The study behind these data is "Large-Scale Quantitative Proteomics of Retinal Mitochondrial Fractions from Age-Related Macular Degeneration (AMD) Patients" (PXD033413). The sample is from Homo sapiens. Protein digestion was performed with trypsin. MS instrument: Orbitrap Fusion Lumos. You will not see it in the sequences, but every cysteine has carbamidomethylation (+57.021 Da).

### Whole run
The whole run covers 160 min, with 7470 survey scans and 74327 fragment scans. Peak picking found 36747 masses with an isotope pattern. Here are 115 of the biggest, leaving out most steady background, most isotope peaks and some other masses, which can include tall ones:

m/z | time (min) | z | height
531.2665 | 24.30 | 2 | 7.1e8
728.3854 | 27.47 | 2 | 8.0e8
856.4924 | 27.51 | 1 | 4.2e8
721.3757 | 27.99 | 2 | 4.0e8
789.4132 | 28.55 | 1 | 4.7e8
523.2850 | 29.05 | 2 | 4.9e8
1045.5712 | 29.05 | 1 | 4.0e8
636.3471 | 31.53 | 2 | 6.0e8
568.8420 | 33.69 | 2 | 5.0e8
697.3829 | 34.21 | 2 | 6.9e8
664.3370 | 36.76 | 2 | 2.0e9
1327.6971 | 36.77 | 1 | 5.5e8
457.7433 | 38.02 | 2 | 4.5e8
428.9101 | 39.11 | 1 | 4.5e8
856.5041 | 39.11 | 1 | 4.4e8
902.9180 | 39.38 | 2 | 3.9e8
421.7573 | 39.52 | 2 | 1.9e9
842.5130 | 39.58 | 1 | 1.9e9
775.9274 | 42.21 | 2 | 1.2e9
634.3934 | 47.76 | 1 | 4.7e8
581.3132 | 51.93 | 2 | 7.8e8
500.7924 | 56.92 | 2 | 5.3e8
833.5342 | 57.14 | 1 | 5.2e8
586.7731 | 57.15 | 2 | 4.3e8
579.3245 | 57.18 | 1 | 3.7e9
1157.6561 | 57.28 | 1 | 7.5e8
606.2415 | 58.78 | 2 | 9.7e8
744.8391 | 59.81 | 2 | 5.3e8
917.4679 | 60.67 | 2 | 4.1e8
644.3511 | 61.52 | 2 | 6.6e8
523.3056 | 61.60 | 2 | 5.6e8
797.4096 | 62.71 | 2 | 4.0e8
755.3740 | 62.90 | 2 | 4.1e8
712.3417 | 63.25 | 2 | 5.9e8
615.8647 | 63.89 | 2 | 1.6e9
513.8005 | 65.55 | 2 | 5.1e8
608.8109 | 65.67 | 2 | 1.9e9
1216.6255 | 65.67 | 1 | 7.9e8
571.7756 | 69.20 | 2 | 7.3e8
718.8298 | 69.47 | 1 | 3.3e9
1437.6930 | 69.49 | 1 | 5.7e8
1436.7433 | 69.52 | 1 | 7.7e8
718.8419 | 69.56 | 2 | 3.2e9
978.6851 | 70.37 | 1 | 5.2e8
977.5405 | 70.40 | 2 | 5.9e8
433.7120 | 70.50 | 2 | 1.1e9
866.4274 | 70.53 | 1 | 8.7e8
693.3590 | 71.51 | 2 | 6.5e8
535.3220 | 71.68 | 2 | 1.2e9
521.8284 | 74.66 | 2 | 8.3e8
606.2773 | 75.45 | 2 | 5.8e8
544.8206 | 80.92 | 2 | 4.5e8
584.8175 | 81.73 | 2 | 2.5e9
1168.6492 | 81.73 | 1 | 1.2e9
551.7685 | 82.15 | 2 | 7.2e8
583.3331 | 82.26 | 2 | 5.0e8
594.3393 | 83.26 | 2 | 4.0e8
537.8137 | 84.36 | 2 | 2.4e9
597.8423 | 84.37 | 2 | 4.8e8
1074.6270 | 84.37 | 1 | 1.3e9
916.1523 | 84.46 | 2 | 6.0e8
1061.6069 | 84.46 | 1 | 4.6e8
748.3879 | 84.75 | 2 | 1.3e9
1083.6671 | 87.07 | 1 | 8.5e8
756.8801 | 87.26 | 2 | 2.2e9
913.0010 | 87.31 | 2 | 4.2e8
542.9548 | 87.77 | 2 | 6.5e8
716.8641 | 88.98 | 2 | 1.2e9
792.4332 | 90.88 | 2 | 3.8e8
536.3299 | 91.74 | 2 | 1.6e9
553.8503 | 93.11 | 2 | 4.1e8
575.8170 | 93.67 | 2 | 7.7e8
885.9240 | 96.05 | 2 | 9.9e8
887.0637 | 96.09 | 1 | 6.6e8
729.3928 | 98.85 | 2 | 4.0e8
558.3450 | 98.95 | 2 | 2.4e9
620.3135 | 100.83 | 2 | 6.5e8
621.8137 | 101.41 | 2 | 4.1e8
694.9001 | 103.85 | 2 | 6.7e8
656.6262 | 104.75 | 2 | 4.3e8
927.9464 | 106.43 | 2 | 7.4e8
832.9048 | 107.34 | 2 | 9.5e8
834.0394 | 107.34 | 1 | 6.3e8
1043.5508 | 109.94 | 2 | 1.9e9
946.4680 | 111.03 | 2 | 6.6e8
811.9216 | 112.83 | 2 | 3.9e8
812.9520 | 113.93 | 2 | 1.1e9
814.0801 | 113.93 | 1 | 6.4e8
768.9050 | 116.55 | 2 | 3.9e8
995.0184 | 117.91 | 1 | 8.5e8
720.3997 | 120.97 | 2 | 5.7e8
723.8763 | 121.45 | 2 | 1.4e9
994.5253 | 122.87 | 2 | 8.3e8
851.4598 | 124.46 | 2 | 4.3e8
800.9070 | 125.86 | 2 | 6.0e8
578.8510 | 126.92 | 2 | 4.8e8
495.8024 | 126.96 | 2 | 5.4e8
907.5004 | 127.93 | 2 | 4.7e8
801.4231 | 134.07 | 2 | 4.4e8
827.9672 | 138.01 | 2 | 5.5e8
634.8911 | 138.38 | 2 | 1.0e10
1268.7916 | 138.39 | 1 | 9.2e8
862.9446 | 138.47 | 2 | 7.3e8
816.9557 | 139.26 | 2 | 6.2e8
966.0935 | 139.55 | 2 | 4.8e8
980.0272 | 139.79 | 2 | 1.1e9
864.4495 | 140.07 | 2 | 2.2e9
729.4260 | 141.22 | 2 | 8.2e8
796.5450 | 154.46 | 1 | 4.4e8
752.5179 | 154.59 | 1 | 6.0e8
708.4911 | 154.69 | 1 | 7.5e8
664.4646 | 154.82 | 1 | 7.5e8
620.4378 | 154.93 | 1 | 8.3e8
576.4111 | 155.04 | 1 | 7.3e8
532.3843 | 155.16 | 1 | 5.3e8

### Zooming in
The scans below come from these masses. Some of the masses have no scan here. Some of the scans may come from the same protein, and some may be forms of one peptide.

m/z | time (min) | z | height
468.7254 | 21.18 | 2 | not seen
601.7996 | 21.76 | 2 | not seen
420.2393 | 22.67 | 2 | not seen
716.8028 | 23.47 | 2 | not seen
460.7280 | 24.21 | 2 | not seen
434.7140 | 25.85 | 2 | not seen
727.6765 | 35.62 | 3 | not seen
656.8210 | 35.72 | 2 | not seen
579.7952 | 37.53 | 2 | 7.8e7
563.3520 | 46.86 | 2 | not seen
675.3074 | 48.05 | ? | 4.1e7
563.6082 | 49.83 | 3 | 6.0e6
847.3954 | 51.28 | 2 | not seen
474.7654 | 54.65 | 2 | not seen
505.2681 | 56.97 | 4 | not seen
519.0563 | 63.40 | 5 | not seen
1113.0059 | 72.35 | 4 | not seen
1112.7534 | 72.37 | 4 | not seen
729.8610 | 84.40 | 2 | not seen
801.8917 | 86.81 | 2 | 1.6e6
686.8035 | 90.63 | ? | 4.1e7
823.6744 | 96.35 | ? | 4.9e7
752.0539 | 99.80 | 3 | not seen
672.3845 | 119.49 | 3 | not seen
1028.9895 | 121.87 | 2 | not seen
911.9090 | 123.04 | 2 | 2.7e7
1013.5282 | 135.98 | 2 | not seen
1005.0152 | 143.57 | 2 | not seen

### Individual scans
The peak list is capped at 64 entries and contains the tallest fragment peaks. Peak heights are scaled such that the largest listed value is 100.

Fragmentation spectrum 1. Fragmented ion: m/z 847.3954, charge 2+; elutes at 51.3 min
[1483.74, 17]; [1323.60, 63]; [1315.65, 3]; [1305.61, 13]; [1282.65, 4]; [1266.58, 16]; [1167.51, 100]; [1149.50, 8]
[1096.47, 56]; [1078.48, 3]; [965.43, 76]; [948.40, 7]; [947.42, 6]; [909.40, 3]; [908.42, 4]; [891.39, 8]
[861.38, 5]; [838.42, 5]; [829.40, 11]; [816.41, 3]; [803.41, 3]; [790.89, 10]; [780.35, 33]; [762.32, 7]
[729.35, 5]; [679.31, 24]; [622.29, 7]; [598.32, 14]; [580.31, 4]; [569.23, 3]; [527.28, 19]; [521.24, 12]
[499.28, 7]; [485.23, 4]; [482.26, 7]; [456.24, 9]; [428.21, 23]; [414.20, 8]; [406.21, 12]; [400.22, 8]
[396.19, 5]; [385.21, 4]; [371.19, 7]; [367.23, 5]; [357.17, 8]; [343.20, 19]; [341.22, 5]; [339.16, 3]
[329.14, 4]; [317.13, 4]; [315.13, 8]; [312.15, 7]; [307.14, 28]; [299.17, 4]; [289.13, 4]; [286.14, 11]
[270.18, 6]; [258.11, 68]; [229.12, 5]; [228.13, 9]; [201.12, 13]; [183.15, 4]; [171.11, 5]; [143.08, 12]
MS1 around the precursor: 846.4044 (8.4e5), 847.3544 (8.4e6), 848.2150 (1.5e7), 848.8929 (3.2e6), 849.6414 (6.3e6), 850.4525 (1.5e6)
Annotated peaks: 307.14 [y2], 406.21 [y3], 521.24 [y4], 622.29 [y5], 679.31 [y6], 780.35 [y7], 908.42 [y8], 965.43 [y9], 1096.47 [y10], 1167.51 [y11], 1266.58 [y12], 1323.60 [y13], 143.08 [b2], 258.11 [b3], 371.19 [b4], 428.21 [b5], 527.28 [b6], 598.32 [b7], 289.13 [y2-H2O], 891.39 [y8-NH3], 947.42 [y9-H2O], 948.40 [y9-NH3], 1149.50 [y11-H2O], 580.31 [b7-H2O], 343.20 [a4], 400.22 [a5], 499.28 [a6], 171.11 [internal IG], 201.12 [internal DI-CO], 228.13 [internal GVA], 229.12 [internal DI], 270.18 [internal IGV], 286.14 [internal DIG], 317.13 [internal MGQ], 341.22 [internal IGVA], 357.17 [internal ADIG]
Ranking:
  AADIGVAMGQTGTDVCK | confident

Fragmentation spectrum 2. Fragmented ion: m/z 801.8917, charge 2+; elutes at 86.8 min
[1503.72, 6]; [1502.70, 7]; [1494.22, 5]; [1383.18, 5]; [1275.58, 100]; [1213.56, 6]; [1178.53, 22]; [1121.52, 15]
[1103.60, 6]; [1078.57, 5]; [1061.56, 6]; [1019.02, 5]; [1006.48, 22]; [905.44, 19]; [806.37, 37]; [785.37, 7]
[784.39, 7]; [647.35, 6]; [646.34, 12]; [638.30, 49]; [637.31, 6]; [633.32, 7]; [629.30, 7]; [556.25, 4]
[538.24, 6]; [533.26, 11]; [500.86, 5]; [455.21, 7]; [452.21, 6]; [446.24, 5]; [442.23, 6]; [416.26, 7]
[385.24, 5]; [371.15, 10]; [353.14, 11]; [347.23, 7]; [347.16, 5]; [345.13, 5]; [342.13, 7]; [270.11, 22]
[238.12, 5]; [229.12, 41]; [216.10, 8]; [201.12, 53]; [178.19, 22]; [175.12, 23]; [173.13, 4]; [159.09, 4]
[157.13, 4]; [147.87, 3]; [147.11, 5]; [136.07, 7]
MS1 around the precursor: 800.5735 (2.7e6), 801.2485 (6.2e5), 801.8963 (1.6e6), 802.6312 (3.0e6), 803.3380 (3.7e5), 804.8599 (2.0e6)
Annotated peaks: 175.12 [y1], 347.16 [y3], 446.24 [y4], 533.26 [y5], 646.34 [y6], 806.37 [y7], 905.44 [y8], 1006.48 [y9], 1121.52 [y10], 1178.53 [y11], 1275.58 [y12], 638.30 [y12^2+], 229.12 [b2], 629.30 [y12-H2O^2+], 201.12 [a2], 270.11 [internal PGD], 371.15 [internal PGDT]
Ranking:
  DLVPGDTVCLSVGDR | confident

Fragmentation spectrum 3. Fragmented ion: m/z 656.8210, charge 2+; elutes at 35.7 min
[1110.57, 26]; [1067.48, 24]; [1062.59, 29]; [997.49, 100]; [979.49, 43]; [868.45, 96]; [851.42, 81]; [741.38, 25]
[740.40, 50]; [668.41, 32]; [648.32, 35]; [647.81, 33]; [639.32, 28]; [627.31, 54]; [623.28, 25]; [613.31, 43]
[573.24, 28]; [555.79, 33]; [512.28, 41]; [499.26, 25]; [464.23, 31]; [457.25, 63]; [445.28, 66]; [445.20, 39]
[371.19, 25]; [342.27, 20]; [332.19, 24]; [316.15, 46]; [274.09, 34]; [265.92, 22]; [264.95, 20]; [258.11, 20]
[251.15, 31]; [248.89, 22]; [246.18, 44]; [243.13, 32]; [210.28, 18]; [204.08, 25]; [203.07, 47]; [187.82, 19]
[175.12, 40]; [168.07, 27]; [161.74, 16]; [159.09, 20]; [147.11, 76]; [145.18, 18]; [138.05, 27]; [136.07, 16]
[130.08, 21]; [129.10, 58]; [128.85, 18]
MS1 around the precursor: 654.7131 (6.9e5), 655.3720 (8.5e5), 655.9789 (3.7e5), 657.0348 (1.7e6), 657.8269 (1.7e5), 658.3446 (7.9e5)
Annotated peaks: 147.11 [y1], 246.18 [y2], 512.28 [y4], 627.31 [y5], 740.40 [y6], 868.45 [y7], 997.49 [y8], 499.26 [y8^2+], 1110.57 [y9], 555.79 [y9^2+], 613.31 [y10^2+], 203.07 [b2], 316.15 [b3], 445.20 [b4], 573.24 [b5], 1067.48 [b9], 129.10 [y1-H2O], 130.08 [y1-NH3], 851.42 [y7-NH3], 979.49 [y8-H2O], 647.81 [precursor-H2O^2+], 648.32 [precursor-NH3^2+], 243.13 [internal LE], 258.11 [internal EQ], 371.19 [internal LEQ]
Ranking:
  SDLEQLDHEVK | confident

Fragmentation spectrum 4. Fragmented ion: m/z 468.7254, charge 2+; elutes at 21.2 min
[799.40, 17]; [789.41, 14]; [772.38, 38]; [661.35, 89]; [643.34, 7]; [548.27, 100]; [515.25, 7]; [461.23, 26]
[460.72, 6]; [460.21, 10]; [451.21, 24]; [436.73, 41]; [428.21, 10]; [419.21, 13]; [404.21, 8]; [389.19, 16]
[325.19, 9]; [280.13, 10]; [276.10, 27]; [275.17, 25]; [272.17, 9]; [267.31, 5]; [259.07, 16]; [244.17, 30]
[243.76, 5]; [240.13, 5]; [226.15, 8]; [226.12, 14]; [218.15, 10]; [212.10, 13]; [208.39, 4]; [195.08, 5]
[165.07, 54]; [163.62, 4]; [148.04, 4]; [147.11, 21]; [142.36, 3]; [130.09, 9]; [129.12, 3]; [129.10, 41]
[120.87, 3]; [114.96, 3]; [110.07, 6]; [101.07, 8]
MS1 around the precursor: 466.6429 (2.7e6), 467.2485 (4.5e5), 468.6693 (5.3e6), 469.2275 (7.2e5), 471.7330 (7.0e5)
Annotated peaks: 147.11 [y1], 218.15 [y2], 275.17 [y3], 404.21 [y4], 461.23 [y5], 548.27 [y6], 661.35 [y7], 789.41 [y8], 276.10 [b2], 389.19 [b3], 129.10 [y1-H2O], 130.09 [y1-NH3], 643.34 [y7-H2O], 772.38 [y8-NH3], 212.10 [b2-CH4SO], 259.07 [b2-NH3], 325.19 [b3-CH4SO], 436.73 [precursor-CH4SO^2+], 460.21 [precursor-NH3^2+], 101.07 [immonium Q]
Ranking:
  M(+15.99)QLSGEGAK | confident

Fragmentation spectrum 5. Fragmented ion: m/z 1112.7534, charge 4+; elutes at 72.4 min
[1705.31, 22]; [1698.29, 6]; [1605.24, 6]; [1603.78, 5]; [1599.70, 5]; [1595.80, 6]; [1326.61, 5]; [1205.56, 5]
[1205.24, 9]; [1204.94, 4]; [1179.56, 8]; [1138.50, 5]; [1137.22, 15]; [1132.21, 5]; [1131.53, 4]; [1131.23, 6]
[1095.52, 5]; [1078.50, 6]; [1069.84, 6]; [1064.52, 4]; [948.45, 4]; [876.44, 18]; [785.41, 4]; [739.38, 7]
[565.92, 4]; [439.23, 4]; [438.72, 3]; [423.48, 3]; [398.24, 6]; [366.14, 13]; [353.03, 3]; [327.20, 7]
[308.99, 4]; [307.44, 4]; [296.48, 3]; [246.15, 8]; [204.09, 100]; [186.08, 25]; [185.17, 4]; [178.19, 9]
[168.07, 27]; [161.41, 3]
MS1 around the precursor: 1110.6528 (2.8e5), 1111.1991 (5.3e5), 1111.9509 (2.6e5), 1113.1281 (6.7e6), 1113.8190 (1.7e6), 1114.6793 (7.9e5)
Annotated peaks: 246.15 [y2], 739.38 [y7], 876.44 [y8], 438.72 [y8^2+], 1078.50 [y10], 1179.56 [y11], 1326.61 [y12], 327.20 [b3], 398.24 [b4], 185.17 [a2], 168.07 [ox HexNAc-2H2O], 186.08 [ox HexNAc-H2O], 204.09 [ox HexNAc], 366.14 [ox HexHexNAc], 1137.22 [Y1^3+], 1603.78 [Y0^2+], 1705.31 [Y1^2+]
Ranking:
  VLNAIEDNGLKNSTFTYFTSDHGGHLEAR carrying about 1241 Da of N-glycan of unsettled composition | probable

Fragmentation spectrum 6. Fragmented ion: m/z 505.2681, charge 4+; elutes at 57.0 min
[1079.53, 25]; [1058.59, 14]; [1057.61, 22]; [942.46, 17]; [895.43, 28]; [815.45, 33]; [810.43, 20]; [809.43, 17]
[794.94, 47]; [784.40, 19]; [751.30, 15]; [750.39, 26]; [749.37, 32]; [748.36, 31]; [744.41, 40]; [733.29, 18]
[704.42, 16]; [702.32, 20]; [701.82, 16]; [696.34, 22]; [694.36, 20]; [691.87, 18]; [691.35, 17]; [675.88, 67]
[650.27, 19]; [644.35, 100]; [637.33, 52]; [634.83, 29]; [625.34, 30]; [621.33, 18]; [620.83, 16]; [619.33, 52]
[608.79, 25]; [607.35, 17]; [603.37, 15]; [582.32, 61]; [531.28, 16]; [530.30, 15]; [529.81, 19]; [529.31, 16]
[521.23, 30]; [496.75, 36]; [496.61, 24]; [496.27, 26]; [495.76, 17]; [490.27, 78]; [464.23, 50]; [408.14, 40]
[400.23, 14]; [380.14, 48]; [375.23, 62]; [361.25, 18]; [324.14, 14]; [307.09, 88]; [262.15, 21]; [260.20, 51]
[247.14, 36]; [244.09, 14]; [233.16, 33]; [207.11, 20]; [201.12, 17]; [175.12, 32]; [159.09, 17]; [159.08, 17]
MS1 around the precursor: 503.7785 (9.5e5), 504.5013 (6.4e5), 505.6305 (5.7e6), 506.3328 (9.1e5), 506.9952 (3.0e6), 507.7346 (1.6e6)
Annotated peaks: 175.12 [y1], 262.15 [y2], 375.23 [y3], 637.33 [y5], 1057.61 [y9], 529.31 [y9^2+], 607.35 [y10^2+], 675.88 [y11^2+], 744.41 [y12^2+], 496.61 [y12^3+], 794.94 [y13^2+], 530.30 [y13^3+], 582.32 [y15^3+], 625.34 [y16^3+], 644.35 [y17^3+], 634.83 [b12^2+], 244.09 [internal GEG], 529.81 [y9^2+ M+1]
Ranking:
  SGEGVTHHRPPLLFDLSR | confident

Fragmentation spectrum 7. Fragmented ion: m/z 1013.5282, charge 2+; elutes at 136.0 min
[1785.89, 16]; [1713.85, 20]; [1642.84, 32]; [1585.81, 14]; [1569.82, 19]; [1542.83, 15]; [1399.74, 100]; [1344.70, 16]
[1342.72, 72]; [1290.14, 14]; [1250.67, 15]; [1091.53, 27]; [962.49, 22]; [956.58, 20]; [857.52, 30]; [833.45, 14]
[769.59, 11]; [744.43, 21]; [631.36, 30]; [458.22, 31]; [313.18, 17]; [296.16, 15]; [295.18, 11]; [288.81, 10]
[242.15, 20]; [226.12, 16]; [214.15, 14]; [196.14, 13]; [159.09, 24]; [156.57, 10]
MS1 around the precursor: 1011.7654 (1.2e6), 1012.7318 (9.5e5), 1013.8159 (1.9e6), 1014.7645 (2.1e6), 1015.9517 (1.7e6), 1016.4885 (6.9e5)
Annotated peaks: 631.36 [y6], 744.43 [y7], 857.52 [y8], 956.58 [y9], 1342.72 [y12], 1399.74 [y13], 1585.81 [y14], 1642.84 [y15], 1713.85 [y16], 242.15 [b2], 313.18 [b3], 295.18 [b3-H2O], 296.16 [b3-NH3], 214.15 [a2], 159.09 [immonium W]
Ranking:
  QLAAGWGPCEVLLSNALAR | confident

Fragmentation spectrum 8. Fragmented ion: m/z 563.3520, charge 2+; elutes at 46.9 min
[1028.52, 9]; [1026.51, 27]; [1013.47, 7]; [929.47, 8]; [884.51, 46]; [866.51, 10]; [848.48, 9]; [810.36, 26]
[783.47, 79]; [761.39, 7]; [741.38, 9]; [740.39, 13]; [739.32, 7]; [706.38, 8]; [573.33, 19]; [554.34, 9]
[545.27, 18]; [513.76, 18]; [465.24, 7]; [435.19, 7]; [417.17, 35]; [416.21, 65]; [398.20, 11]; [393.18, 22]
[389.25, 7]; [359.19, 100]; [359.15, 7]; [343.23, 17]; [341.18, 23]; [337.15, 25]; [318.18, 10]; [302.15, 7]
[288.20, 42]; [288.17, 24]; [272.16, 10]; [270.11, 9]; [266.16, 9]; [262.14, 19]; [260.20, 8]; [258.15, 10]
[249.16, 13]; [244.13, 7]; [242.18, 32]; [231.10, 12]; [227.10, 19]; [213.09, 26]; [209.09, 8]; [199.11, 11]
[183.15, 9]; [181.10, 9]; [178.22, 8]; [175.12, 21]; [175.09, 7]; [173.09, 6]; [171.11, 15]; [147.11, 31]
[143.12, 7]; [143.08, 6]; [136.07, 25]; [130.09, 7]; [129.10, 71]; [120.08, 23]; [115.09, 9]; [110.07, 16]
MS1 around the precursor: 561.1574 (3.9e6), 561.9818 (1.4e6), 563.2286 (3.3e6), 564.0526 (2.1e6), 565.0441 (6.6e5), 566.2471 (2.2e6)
Annotated peaks: 175.12 [y1], 288.20 [y2], 573.33 [y5], 783.47 [y7], 884.51 [y8], 242.18 [b2], 343.23 [b3], 866.51 [y8-H2O], 554.34 [precursor-H2O^2+]
Ranking:
  IKTPIPTSLR | confident

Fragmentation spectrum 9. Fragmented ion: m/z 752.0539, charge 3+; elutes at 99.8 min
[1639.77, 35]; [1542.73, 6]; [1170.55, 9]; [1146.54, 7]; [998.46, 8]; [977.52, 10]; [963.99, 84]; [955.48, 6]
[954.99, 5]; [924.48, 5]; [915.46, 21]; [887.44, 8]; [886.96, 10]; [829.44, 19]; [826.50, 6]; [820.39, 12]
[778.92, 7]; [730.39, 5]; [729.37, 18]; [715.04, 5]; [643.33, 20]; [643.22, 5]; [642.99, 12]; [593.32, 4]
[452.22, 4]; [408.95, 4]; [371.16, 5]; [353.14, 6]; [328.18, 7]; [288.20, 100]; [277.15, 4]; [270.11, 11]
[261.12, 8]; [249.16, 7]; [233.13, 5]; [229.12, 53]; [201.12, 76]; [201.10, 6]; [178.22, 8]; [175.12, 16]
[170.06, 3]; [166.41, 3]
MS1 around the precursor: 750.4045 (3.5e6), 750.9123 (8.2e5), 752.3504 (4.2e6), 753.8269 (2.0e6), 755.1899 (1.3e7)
Relative to scan 2, the neutral mass is about 651.37 Da heavier. The peaks in common include scan 2's b2 and y1. Shifted by that mass, divided by the ion's charge: that scan's y12^2+ to 963.99 (y18^2+ here).
Annotated peaks: 175.12 [y1], 288.20 [y2], 826.50 [y7], 729.37 [y13^2+], 778.92 [y14^2+], 829.44 [y15^2+], 886.96 [y16^2+], 915.46 [y17^2+], 963.99 [y18^2+], 642.99 [y18^3+], 229.12 [b2], 328.18 [b3], 277.15 [y5-H2O^2+], 924.48 [y8-NH3], 954.99 [y18-H2O^2+], 955.48 [y18-NH3^2+], 201.12 [a2], 270.11 [internal PGD], 643.33 [y18^3+ M+1]
Ranking:
  DLVPGDTVCLSVGDRVPADLR | confident

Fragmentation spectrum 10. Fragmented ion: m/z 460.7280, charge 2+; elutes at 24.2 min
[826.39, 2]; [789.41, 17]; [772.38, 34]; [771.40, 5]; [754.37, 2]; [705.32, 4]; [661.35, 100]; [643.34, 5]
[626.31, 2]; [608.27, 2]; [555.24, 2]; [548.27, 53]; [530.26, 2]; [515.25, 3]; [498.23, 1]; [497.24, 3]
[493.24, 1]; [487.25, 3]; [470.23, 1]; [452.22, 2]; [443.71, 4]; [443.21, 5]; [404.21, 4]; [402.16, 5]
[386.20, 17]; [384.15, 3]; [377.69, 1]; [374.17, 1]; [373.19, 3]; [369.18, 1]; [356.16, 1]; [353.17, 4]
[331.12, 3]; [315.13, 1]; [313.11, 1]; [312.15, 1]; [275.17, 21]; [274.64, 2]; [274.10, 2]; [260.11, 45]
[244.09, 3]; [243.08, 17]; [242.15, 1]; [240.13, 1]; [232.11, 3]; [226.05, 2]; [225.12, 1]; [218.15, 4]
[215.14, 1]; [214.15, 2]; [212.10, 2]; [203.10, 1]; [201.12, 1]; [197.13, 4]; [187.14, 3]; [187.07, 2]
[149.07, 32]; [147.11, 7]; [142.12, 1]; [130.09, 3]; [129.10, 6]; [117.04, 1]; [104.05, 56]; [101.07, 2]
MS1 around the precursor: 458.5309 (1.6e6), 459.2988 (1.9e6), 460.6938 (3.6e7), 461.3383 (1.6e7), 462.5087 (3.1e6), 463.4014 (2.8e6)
Relative to scan 4, this peptide measures about 15.99 Da lighter. Recurring here: that scan's y1, y2, y3, y4, y6, y7 and y8. Moved by the same mass: scan 4's b2 to 260.11, b3 to 373.19.
Annotated peaks: 147.11 [y1], 218.15 [y2], 275.17 [y3], 404.21 [y4], 548.27 [y6], 274.64 [y6^2+], 661.35 [y7], 789.41 [y8], 260.11 [b2], 373.19 [b3], 129.10 [y1-H2O], 130.09 [y1-NH3], 201.12 [y2-NH3], 386.20 [y4-H2O], 530.26 [y6-H2O], 643.34 [y7-H2O], 771.40 [y8-H2O], 772.38 [y8-NH3], 243.08 [b2-NH3], 356.16 [b3-NH3], 232.11 [a2], 452.22 [precursor-NH3^2+], 187.07 [internal GE], 214.15 [internal QL-CO], 242.15 [internal QL], 274.10 [internal SGE], 315.13 [internal GEGA], 331.12 [internal SGEG], 101.07 [immonium Q], 104.05 [immonium M]
Ranking:
  MQLSGEGAK | confident

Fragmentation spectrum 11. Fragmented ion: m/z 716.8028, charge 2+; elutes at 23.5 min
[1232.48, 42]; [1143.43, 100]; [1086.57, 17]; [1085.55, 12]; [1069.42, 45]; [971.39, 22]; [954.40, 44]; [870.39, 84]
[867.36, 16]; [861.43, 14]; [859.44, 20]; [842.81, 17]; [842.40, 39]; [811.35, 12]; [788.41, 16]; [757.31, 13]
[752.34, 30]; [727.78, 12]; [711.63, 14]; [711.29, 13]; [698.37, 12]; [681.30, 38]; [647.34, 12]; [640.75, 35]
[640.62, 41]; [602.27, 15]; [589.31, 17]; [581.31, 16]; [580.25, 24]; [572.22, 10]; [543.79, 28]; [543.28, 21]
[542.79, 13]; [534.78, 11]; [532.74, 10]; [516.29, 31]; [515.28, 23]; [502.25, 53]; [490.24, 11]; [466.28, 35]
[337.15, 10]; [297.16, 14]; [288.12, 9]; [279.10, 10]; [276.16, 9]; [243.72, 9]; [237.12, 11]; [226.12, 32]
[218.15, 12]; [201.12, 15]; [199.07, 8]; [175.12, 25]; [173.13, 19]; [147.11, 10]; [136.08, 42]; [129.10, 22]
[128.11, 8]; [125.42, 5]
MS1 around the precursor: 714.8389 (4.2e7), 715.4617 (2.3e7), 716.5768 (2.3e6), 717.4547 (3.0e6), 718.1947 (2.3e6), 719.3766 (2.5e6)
Annotated peaks: 175.12 [y1], 580.25 [y5], 681.30 [y6], 752.34 [y7], 867.36 [y8], 954.40 [y9], 1069.42 [y10], 1232.48 [y11], 201.12 [b2], 173.13 [a2], 288.12 [internal DAT], 136.08 [immonium Y]
Ranking:
  VTYDSDATSSACR | confident

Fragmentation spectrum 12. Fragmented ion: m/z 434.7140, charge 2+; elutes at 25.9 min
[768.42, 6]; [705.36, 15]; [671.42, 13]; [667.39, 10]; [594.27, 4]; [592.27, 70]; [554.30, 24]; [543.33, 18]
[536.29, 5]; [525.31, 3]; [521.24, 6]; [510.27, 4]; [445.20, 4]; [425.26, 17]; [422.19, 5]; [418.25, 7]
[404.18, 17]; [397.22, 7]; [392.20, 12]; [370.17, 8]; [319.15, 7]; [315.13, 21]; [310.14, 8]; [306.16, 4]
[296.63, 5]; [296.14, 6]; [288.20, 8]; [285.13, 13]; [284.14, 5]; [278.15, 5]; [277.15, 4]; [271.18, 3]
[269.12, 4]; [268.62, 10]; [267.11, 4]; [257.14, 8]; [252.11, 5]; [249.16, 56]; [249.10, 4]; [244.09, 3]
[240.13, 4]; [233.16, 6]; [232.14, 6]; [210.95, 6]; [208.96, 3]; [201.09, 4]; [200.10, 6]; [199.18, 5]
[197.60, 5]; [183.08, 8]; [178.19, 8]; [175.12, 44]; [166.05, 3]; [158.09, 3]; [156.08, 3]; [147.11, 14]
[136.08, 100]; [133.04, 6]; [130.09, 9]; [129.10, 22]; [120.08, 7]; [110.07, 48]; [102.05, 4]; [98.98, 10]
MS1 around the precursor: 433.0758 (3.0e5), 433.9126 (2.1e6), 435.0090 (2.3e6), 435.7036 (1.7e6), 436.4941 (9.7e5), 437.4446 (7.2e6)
Annotated peaks: 147.11 [y1], 278.15 [y2], 392.20 [y3], 521.24 [y4], 592.27 [y5], 705.36 [y6], 277.15 [b2], 129.10 [y1-H2O], 130.09 [y1-NH3], 249.16 [a2], 315.13 [internal AEN], 102.05 [immonium E], 136.08 [immonium Y]
Ranking:
  YIAENMK | confident

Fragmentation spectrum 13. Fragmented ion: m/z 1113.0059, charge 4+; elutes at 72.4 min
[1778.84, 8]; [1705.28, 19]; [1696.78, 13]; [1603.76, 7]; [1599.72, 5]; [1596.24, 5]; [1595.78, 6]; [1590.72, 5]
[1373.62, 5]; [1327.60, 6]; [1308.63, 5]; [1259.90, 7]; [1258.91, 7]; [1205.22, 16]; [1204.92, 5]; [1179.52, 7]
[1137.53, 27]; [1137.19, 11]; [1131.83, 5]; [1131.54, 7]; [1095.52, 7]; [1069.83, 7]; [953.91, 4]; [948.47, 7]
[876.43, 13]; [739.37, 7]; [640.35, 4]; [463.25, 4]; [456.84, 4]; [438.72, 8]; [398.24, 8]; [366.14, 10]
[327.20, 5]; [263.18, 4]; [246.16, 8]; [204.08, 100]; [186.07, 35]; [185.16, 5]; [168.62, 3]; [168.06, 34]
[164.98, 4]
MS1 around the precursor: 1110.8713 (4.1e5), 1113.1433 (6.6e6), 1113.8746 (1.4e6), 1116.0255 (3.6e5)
Annotated peaks: -
Ranking: unidentified

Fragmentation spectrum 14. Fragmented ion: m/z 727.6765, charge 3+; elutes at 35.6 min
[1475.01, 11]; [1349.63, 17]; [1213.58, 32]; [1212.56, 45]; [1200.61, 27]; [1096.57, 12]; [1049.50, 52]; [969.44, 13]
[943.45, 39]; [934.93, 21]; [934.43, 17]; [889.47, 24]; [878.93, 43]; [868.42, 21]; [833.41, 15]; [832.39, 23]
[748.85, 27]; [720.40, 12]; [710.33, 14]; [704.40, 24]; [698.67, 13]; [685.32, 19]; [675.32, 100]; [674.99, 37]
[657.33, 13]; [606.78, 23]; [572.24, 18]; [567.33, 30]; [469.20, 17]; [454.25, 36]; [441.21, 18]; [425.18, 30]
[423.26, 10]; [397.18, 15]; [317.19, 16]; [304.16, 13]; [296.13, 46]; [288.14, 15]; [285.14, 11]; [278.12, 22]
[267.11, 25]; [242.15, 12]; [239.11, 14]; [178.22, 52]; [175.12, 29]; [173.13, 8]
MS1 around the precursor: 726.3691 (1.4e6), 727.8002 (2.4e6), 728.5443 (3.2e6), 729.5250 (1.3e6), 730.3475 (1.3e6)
Annotated peaks: 175.12 [y1], 317.19 [y3], 454.25 [y4], 567.33 [y5], 704.40 [y6], 889.47 [y8], 1049.50 [y9], 1212.56 [y10], 606.78 [y10^2+], 1349.63 [y11], 675.32 [y11^2+], 748.85 [y12^2+], 878.93 [y14^2+], 943.45 [y15^2+], 674.99 [y16^3+], 698.67 [y17^3+], 296.13 [b3], 425.18 [b4], 572.24 [b5], 685.32 [b6], 832.39 [b7], 969.44 [b8], 934.43 [y15-H2O^2+], 934.93 [y15-NH3^2+], 278.12 [b3-H2O], 397.18 [a4], 657.33 [a6], 239.11 [internal HE-CO], 267.11 [internal HE], 285.14 [internal FH]
Ranking:
  SAHEFLFHYCGQHLHAAR | confident

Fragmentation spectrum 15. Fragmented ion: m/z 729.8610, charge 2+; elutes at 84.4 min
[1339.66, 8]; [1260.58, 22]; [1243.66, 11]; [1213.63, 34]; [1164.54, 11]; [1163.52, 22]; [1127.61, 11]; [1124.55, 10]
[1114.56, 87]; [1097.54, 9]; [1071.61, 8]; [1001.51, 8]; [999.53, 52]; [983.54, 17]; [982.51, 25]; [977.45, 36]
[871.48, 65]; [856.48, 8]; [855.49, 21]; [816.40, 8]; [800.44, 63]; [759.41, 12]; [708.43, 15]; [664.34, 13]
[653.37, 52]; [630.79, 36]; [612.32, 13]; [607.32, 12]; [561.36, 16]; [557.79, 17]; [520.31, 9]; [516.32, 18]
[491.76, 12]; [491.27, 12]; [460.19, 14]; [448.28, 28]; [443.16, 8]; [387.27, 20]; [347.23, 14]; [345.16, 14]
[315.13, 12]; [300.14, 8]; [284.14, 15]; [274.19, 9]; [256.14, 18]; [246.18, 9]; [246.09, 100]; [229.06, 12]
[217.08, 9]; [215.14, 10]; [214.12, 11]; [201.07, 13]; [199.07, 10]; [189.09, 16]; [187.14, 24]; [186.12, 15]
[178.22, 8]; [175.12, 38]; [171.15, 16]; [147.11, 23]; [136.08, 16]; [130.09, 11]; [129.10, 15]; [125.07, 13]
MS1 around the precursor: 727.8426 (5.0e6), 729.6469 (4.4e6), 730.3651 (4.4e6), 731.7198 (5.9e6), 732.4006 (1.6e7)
Annotated peaks: 175.12 [y1], 274.19 [y2], 387.27 [y3], 516.32 [y4], 653.37 [y5], 800.44 [y6], 871.48 [y7], 999.53 [y8], 1114.56 [y9], 557.79 [y9^2+], 1213.63 [y10], 607.32 [y10^2+], 664.34 [y11^2+], 246.09 [b2], 345.16 [b3], 460.19 [b4], 982.51 [y8-NH3], 491.27 [y8-H2O^2+], 491.76 [y8-NH3^2+], 1097.54 [y9-NH3], 229.06 [b2-NH3], 443.16 [b4-NH3], 186.12 [internal NV-CO], 214.12 [internal NV], 315.13 [internal DQA]
Ranking:
  MNVDQAFHELVR | confident
Further peaks fit a co-eluting peptide: DTNGSQFFITTVK, charge 2, m/z 729.37; its peaks: 147.11 [y1], 217.08 [b2], 246.18 [y2], 347.23 [y3], 448.28 [y4], 561.36 [y5], 708.43 [y6], 855.49 [y7], 1127.61 [y10]

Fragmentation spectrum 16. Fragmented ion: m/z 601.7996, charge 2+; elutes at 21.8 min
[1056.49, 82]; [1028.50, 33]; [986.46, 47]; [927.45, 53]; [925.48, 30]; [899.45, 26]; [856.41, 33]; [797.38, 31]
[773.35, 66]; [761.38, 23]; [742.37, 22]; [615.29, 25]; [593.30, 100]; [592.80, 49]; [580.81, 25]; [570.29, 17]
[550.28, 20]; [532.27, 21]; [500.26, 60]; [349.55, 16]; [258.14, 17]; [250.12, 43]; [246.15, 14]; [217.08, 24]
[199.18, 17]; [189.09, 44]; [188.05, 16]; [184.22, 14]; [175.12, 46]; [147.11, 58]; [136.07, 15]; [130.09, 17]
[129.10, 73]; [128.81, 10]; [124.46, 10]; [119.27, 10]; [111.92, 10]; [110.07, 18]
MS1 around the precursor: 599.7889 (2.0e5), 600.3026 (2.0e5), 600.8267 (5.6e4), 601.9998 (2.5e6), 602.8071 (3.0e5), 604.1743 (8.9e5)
Annotated peaks: 147.11 [y1], 532.27 [y6], 761.38 [y9], 570.29 [b6], 742.37 [b8], 856.41 [b10], 927.45 [b11], 1056.49 [b12], 129.10 [y1-H2O], 130.09 [y1-NH3], 258.14 [y2-H2O], 1028.50 [y12-H2O], 899.45 [a11], 592.80 [precursor-H2O^2+]
Ranking:
  RMGPGATAGGAEK | confident

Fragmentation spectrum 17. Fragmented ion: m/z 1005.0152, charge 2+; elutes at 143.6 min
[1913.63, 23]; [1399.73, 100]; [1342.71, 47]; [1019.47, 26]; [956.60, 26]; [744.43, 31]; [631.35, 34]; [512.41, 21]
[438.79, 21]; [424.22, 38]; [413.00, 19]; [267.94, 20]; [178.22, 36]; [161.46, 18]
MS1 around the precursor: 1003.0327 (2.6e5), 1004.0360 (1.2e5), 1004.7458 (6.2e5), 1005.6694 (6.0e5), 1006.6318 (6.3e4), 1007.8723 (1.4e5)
Relative to scan 7, the neutral mass is about 17.03 Da lighter. The peaks in common include that scan's y6, y7, y9, y12 and y13.
Annotated peaks: 631.35 [y6], 744.43 [y7], 956.60 [y9], 1342.71 [y12], 1399.73 [y13], 424.22 [b5]
Ranking:
  (-17.03)-QLAAGWGPCEVLLSNALAR | probable

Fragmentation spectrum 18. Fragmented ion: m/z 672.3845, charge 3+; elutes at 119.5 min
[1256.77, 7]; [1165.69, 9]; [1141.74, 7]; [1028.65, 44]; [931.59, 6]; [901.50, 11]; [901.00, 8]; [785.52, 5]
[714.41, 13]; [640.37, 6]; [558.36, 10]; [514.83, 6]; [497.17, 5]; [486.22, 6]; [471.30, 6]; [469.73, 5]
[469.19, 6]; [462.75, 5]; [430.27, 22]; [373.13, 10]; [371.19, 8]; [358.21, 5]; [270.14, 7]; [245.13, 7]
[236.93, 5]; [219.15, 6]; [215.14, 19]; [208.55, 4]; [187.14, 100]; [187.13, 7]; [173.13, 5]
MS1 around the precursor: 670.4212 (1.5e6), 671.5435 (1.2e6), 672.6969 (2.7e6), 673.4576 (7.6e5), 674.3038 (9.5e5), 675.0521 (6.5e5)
Annotated peaks: 430.27 [y4], 558.36 [y5], 931.59 [y8], 1028.65 [y9], 514.83 [y9^2+], 1141.74 [y10], 1256.77 [y11], 901.00 [y16^2+], 215.14 [b2], 371.19 [b4-H2O], 187.14 [a2], 245.13 [internal PF], 358.21 [internal LPF], 373.13 [internal QED], 471.30 [internal LPFL], 486.22 [internal IQED], 901.50 [y16^2+ M+1]
Ranking:
  TISSIQEDLPFLLKPSVK | probable

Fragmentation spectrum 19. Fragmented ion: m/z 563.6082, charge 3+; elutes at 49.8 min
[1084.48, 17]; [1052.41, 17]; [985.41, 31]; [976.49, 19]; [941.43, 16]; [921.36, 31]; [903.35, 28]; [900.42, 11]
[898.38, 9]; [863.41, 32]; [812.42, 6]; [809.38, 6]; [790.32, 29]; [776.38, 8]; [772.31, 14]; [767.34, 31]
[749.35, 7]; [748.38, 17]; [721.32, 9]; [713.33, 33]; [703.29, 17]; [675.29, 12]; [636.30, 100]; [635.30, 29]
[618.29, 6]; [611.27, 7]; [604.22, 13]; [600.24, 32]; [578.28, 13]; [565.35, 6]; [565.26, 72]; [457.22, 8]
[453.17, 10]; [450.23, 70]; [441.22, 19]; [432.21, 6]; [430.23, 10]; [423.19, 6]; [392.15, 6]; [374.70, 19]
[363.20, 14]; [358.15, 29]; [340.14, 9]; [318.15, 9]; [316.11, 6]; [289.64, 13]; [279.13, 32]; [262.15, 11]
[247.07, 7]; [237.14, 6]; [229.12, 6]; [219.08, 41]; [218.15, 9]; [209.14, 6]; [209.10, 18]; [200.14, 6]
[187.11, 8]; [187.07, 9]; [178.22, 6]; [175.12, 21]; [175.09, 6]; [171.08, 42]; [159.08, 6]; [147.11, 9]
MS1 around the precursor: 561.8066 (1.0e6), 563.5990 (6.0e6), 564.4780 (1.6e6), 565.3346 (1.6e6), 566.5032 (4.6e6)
Annotated peaks: 175.12 [y1], 441.22 [y3], 578.28 [y4], 289.64 [y4^2+], 635.30 [y5], 318.15 [y5^2+], 748.38 [y6], 374.70 [y6^2+], 863.41 [y7], 432.21 [y7^2+], 976.49 [y8], 776.38 [y13^2+], 209.10 [b2], 453.17 [b4], 600.24 [b5], 713.33 [b6], 941.43 [b8], 316.11 [internal ADE], 392.15 [internal DEF]
Ranking:
  HADEFLLDLGHHER | confident
Further peaks fit a co-eluting peptide: DMGYHVSMMADSTSR, charge 3, m/z 563.23; its peaks: 247.07 [b2], 262.15 [y2], 363.20 [y3], 450.23 [y4], 565.26 [y5], 604.22 [b5], 636.30 [y6], 703.29 [b6], 767.34 [y7], 790.32 [b7], 898.38 [y8], 921.36 [b8], 985.41 [y9], 1052.41 [b9], 1084.48 [y10]

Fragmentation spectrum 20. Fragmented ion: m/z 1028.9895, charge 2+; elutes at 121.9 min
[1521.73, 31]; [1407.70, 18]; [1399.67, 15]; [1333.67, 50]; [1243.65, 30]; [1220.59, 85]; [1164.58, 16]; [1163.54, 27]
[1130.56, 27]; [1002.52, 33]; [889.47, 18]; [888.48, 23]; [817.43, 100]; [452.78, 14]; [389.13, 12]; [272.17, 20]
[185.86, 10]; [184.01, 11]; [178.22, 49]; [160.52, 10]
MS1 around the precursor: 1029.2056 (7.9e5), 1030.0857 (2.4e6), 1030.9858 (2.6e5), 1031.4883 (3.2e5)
Annotated peaks: 272.17 [y2], 817.43 [y7], 888.48 [y8], 1002.52 [y9], 1130.56 [y10], 1243.65 [y11], 1521.73 [y13]
Ranking:
  GLDSYDYLQNAPPGFFPR | probable

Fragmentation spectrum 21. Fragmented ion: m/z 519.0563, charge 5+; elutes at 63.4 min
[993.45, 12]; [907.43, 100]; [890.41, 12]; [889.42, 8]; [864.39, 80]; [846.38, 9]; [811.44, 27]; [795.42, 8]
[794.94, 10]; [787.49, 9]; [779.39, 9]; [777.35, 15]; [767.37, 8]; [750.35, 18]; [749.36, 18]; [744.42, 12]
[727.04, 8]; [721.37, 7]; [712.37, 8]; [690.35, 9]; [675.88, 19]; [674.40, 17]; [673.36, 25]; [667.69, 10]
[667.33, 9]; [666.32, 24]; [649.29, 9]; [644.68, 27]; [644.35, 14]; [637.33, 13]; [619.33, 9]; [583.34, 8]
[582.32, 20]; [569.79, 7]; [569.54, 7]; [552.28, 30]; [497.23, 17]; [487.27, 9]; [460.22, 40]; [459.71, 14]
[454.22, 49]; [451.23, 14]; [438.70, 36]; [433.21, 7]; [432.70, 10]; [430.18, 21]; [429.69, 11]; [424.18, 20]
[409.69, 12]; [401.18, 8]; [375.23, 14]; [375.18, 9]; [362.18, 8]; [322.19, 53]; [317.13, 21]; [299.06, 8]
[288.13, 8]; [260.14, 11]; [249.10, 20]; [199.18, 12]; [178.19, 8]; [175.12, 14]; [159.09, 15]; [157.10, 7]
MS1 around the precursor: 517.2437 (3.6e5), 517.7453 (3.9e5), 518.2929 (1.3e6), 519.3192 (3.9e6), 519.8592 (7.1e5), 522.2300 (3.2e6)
Compared with scan 6, this peptide measures about 573.20 Da heavier. Recurring here: that scan's y1, y3, y5, y11^2+, y12^2+, y13^2+, y15^3+ and y17^3+.
Annotated peaks: 175.12 [y1], 375.23 [y3], 637.33 [y5], 675.88 [y11^2+], 744.42 [y12^2+], 794.94 [y13^2+], 582.32 [y15^3+], 644.35 [y17^3+], 673.36 [y18^3+], 157.10 [b2], 317.13 [b3], 644.68 [y17^3+ M+1]
Ranking:
  GVCPCSGEGVTHHRPPLLFDLSR | confident

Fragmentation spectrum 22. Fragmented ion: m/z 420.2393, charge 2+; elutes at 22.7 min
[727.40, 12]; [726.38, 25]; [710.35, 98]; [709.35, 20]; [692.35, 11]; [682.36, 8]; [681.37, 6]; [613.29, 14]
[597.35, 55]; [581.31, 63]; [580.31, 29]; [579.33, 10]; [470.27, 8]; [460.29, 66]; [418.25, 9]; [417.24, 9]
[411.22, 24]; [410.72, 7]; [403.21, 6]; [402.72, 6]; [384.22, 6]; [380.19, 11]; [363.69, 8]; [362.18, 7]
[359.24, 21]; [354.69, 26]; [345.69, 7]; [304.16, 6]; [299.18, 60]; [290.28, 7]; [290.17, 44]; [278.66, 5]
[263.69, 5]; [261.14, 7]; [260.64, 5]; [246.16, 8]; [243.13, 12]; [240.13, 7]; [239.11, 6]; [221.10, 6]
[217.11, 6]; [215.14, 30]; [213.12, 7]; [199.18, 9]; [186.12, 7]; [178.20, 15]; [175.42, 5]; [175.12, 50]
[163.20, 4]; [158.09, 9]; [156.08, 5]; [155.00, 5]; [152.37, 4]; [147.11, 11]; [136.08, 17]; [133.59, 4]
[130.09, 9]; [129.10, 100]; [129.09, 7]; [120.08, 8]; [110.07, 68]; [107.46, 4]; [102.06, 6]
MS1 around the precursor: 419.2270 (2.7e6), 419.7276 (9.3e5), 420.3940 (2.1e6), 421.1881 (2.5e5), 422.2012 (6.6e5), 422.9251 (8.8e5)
Annotated peaks: 175.12 [y1], 246.16 [y2], 359.24 [y3], 460.29 [y4], 597.35 [y5], 299.18 [y5^2+], 243.13 [b2], 380.19 [b3], 158.09 [y1-NH3], 579.33 [y5-H2O], 290.17 [y5-H2O^2+], 354.69 [y6-H2O^2+], 362.18 [b3-H2O], 215.14 [a2], 221.10 [internal HT-H2O], 239.11 [internal HT], 102.06 [immonium E], 110.07 [immonium H]
Ranking:
  LEHTLAR | confident

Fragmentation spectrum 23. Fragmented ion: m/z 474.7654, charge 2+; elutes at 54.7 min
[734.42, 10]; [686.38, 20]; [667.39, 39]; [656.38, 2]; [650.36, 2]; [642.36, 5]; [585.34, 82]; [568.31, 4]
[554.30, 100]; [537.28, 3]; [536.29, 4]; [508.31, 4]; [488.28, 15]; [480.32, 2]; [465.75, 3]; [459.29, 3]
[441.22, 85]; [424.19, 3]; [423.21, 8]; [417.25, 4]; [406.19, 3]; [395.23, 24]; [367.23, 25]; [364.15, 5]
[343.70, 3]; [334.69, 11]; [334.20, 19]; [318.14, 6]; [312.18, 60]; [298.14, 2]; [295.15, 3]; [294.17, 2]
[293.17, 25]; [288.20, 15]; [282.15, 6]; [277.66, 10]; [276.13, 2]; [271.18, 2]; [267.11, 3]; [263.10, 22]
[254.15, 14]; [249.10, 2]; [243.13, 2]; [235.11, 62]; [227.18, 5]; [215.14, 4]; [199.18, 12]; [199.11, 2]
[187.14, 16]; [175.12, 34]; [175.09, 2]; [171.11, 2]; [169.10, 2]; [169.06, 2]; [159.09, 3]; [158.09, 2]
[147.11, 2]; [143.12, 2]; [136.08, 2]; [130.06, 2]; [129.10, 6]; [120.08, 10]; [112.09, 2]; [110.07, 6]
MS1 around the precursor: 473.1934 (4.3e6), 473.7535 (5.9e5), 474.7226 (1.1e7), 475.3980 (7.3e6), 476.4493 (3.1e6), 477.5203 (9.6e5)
Annotated peaks: 175.12 [y1], 312.18 [y2], 441.22 [y3], 554.30 [y4], 277.66 [y4^2+], 667.39 [y5], 334.20 [y5^2+], 169.06 [b2], 282.15 [b3], 395.23 [b4], 508.31 [b5], 158.09 [y1-NH3], 294.17 [y2-H2O], 295.15 [y2-NH3], 423.21 [y3-H2O], 424.19 [y3-NH3], 536.29 [y4-H2O], 537.28 [y4-NH3], 650.36 [y5-NH3], 254.15 [a3], 367.23 [a4], 480.32 [a5], 143.12 [internal GI-CO], 171.11 [internal GI], 199.18 [internal IL-CO], 215.14 [internal LE-CO], 227.18 [internal IL], 243.13 [internal LE], 249.10 [internal EH-H2O], 267.11 [internal EH], 110.07 [immonium H], 112.09 [immonium R-NH3]
Ranking:
  (-17.03)-QGILLEHR | confident

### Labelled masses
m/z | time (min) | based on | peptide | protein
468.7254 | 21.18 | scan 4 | M(+15.99)QLSGEGAK | SLC25A11
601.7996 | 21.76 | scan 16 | RMGPGATAGGAEK | RAB1A
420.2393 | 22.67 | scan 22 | LEHTLAR | ATP2C1
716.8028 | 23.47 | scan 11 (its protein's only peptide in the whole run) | VTYDSDATSSACR | LEPROT (rests on one peptide)
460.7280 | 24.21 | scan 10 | MQLSGEGAK | SLC25A11
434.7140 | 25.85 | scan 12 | YIAENMK | CHRNA3
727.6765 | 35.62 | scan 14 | SAHEFLFHYCGQHLHAAR | ARSD
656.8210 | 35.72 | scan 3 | SDLEQLDHEVK | MACF1
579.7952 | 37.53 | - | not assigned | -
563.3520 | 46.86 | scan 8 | IKTPIPTSLR | MRPL14
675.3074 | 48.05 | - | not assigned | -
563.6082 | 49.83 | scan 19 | HADEFLLDLGHHER | FUT8
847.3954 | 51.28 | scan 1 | AADIGVAMGQTGTDVCK | ATP2C1
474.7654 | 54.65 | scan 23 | (-17.03)-QGILLEHR | PRXL2A
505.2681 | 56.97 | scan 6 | SGEGVTHHRPPLLFDLSR | ARSD
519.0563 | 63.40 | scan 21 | GVCPCSGEGVTHHRPPLLFDLSR | ARSD
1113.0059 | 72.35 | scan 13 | not assigned | -
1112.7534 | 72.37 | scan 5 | VLNAIEDNGLKNSTFTYFTSDHGGHLEAR, glycosylated (about 1241 Da of glycan, composition uncertain) | ARSD
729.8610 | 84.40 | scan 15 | MNVDQAFHELVR | RRAS2
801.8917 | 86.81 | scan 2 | DLVPGDTVCLSVGDR | ATP2C1
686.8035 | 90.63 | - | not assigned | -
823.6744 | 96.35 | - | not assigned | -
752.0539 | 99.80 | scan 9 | DLVPGDTVCLSVGDRVPADLR | ATP2C1
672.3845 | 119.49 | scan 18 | TISSIQEDLPFLLKPSVK | PCDHB16
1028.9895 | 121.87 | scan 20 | GLDSYDYLQNAPPGFFPR | APOO
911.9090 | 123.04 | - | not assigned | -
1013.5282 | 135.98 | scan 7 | QLAAGWGPCEVLLSNALAR | MAN2B1
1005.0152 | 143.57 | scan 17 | (-17.03)-QLAAGWGPCEVLLSNALAR | MAN2B1

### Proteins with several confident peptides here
- Scans 1, 2, 9 and 22: 4 peptides of Calcium-transporting ATPase type 2C member 1 (ATP2C1, P98194). These scans cover residues 147-174 and 654-670 of its 919 residues.
- Scans 5, 6, 14 and 21: 4 peptides of Arylsulfatase D (ARSD, P51689). These scans cover residues 336-364, 451-468 and 499-521 of its 593 residues.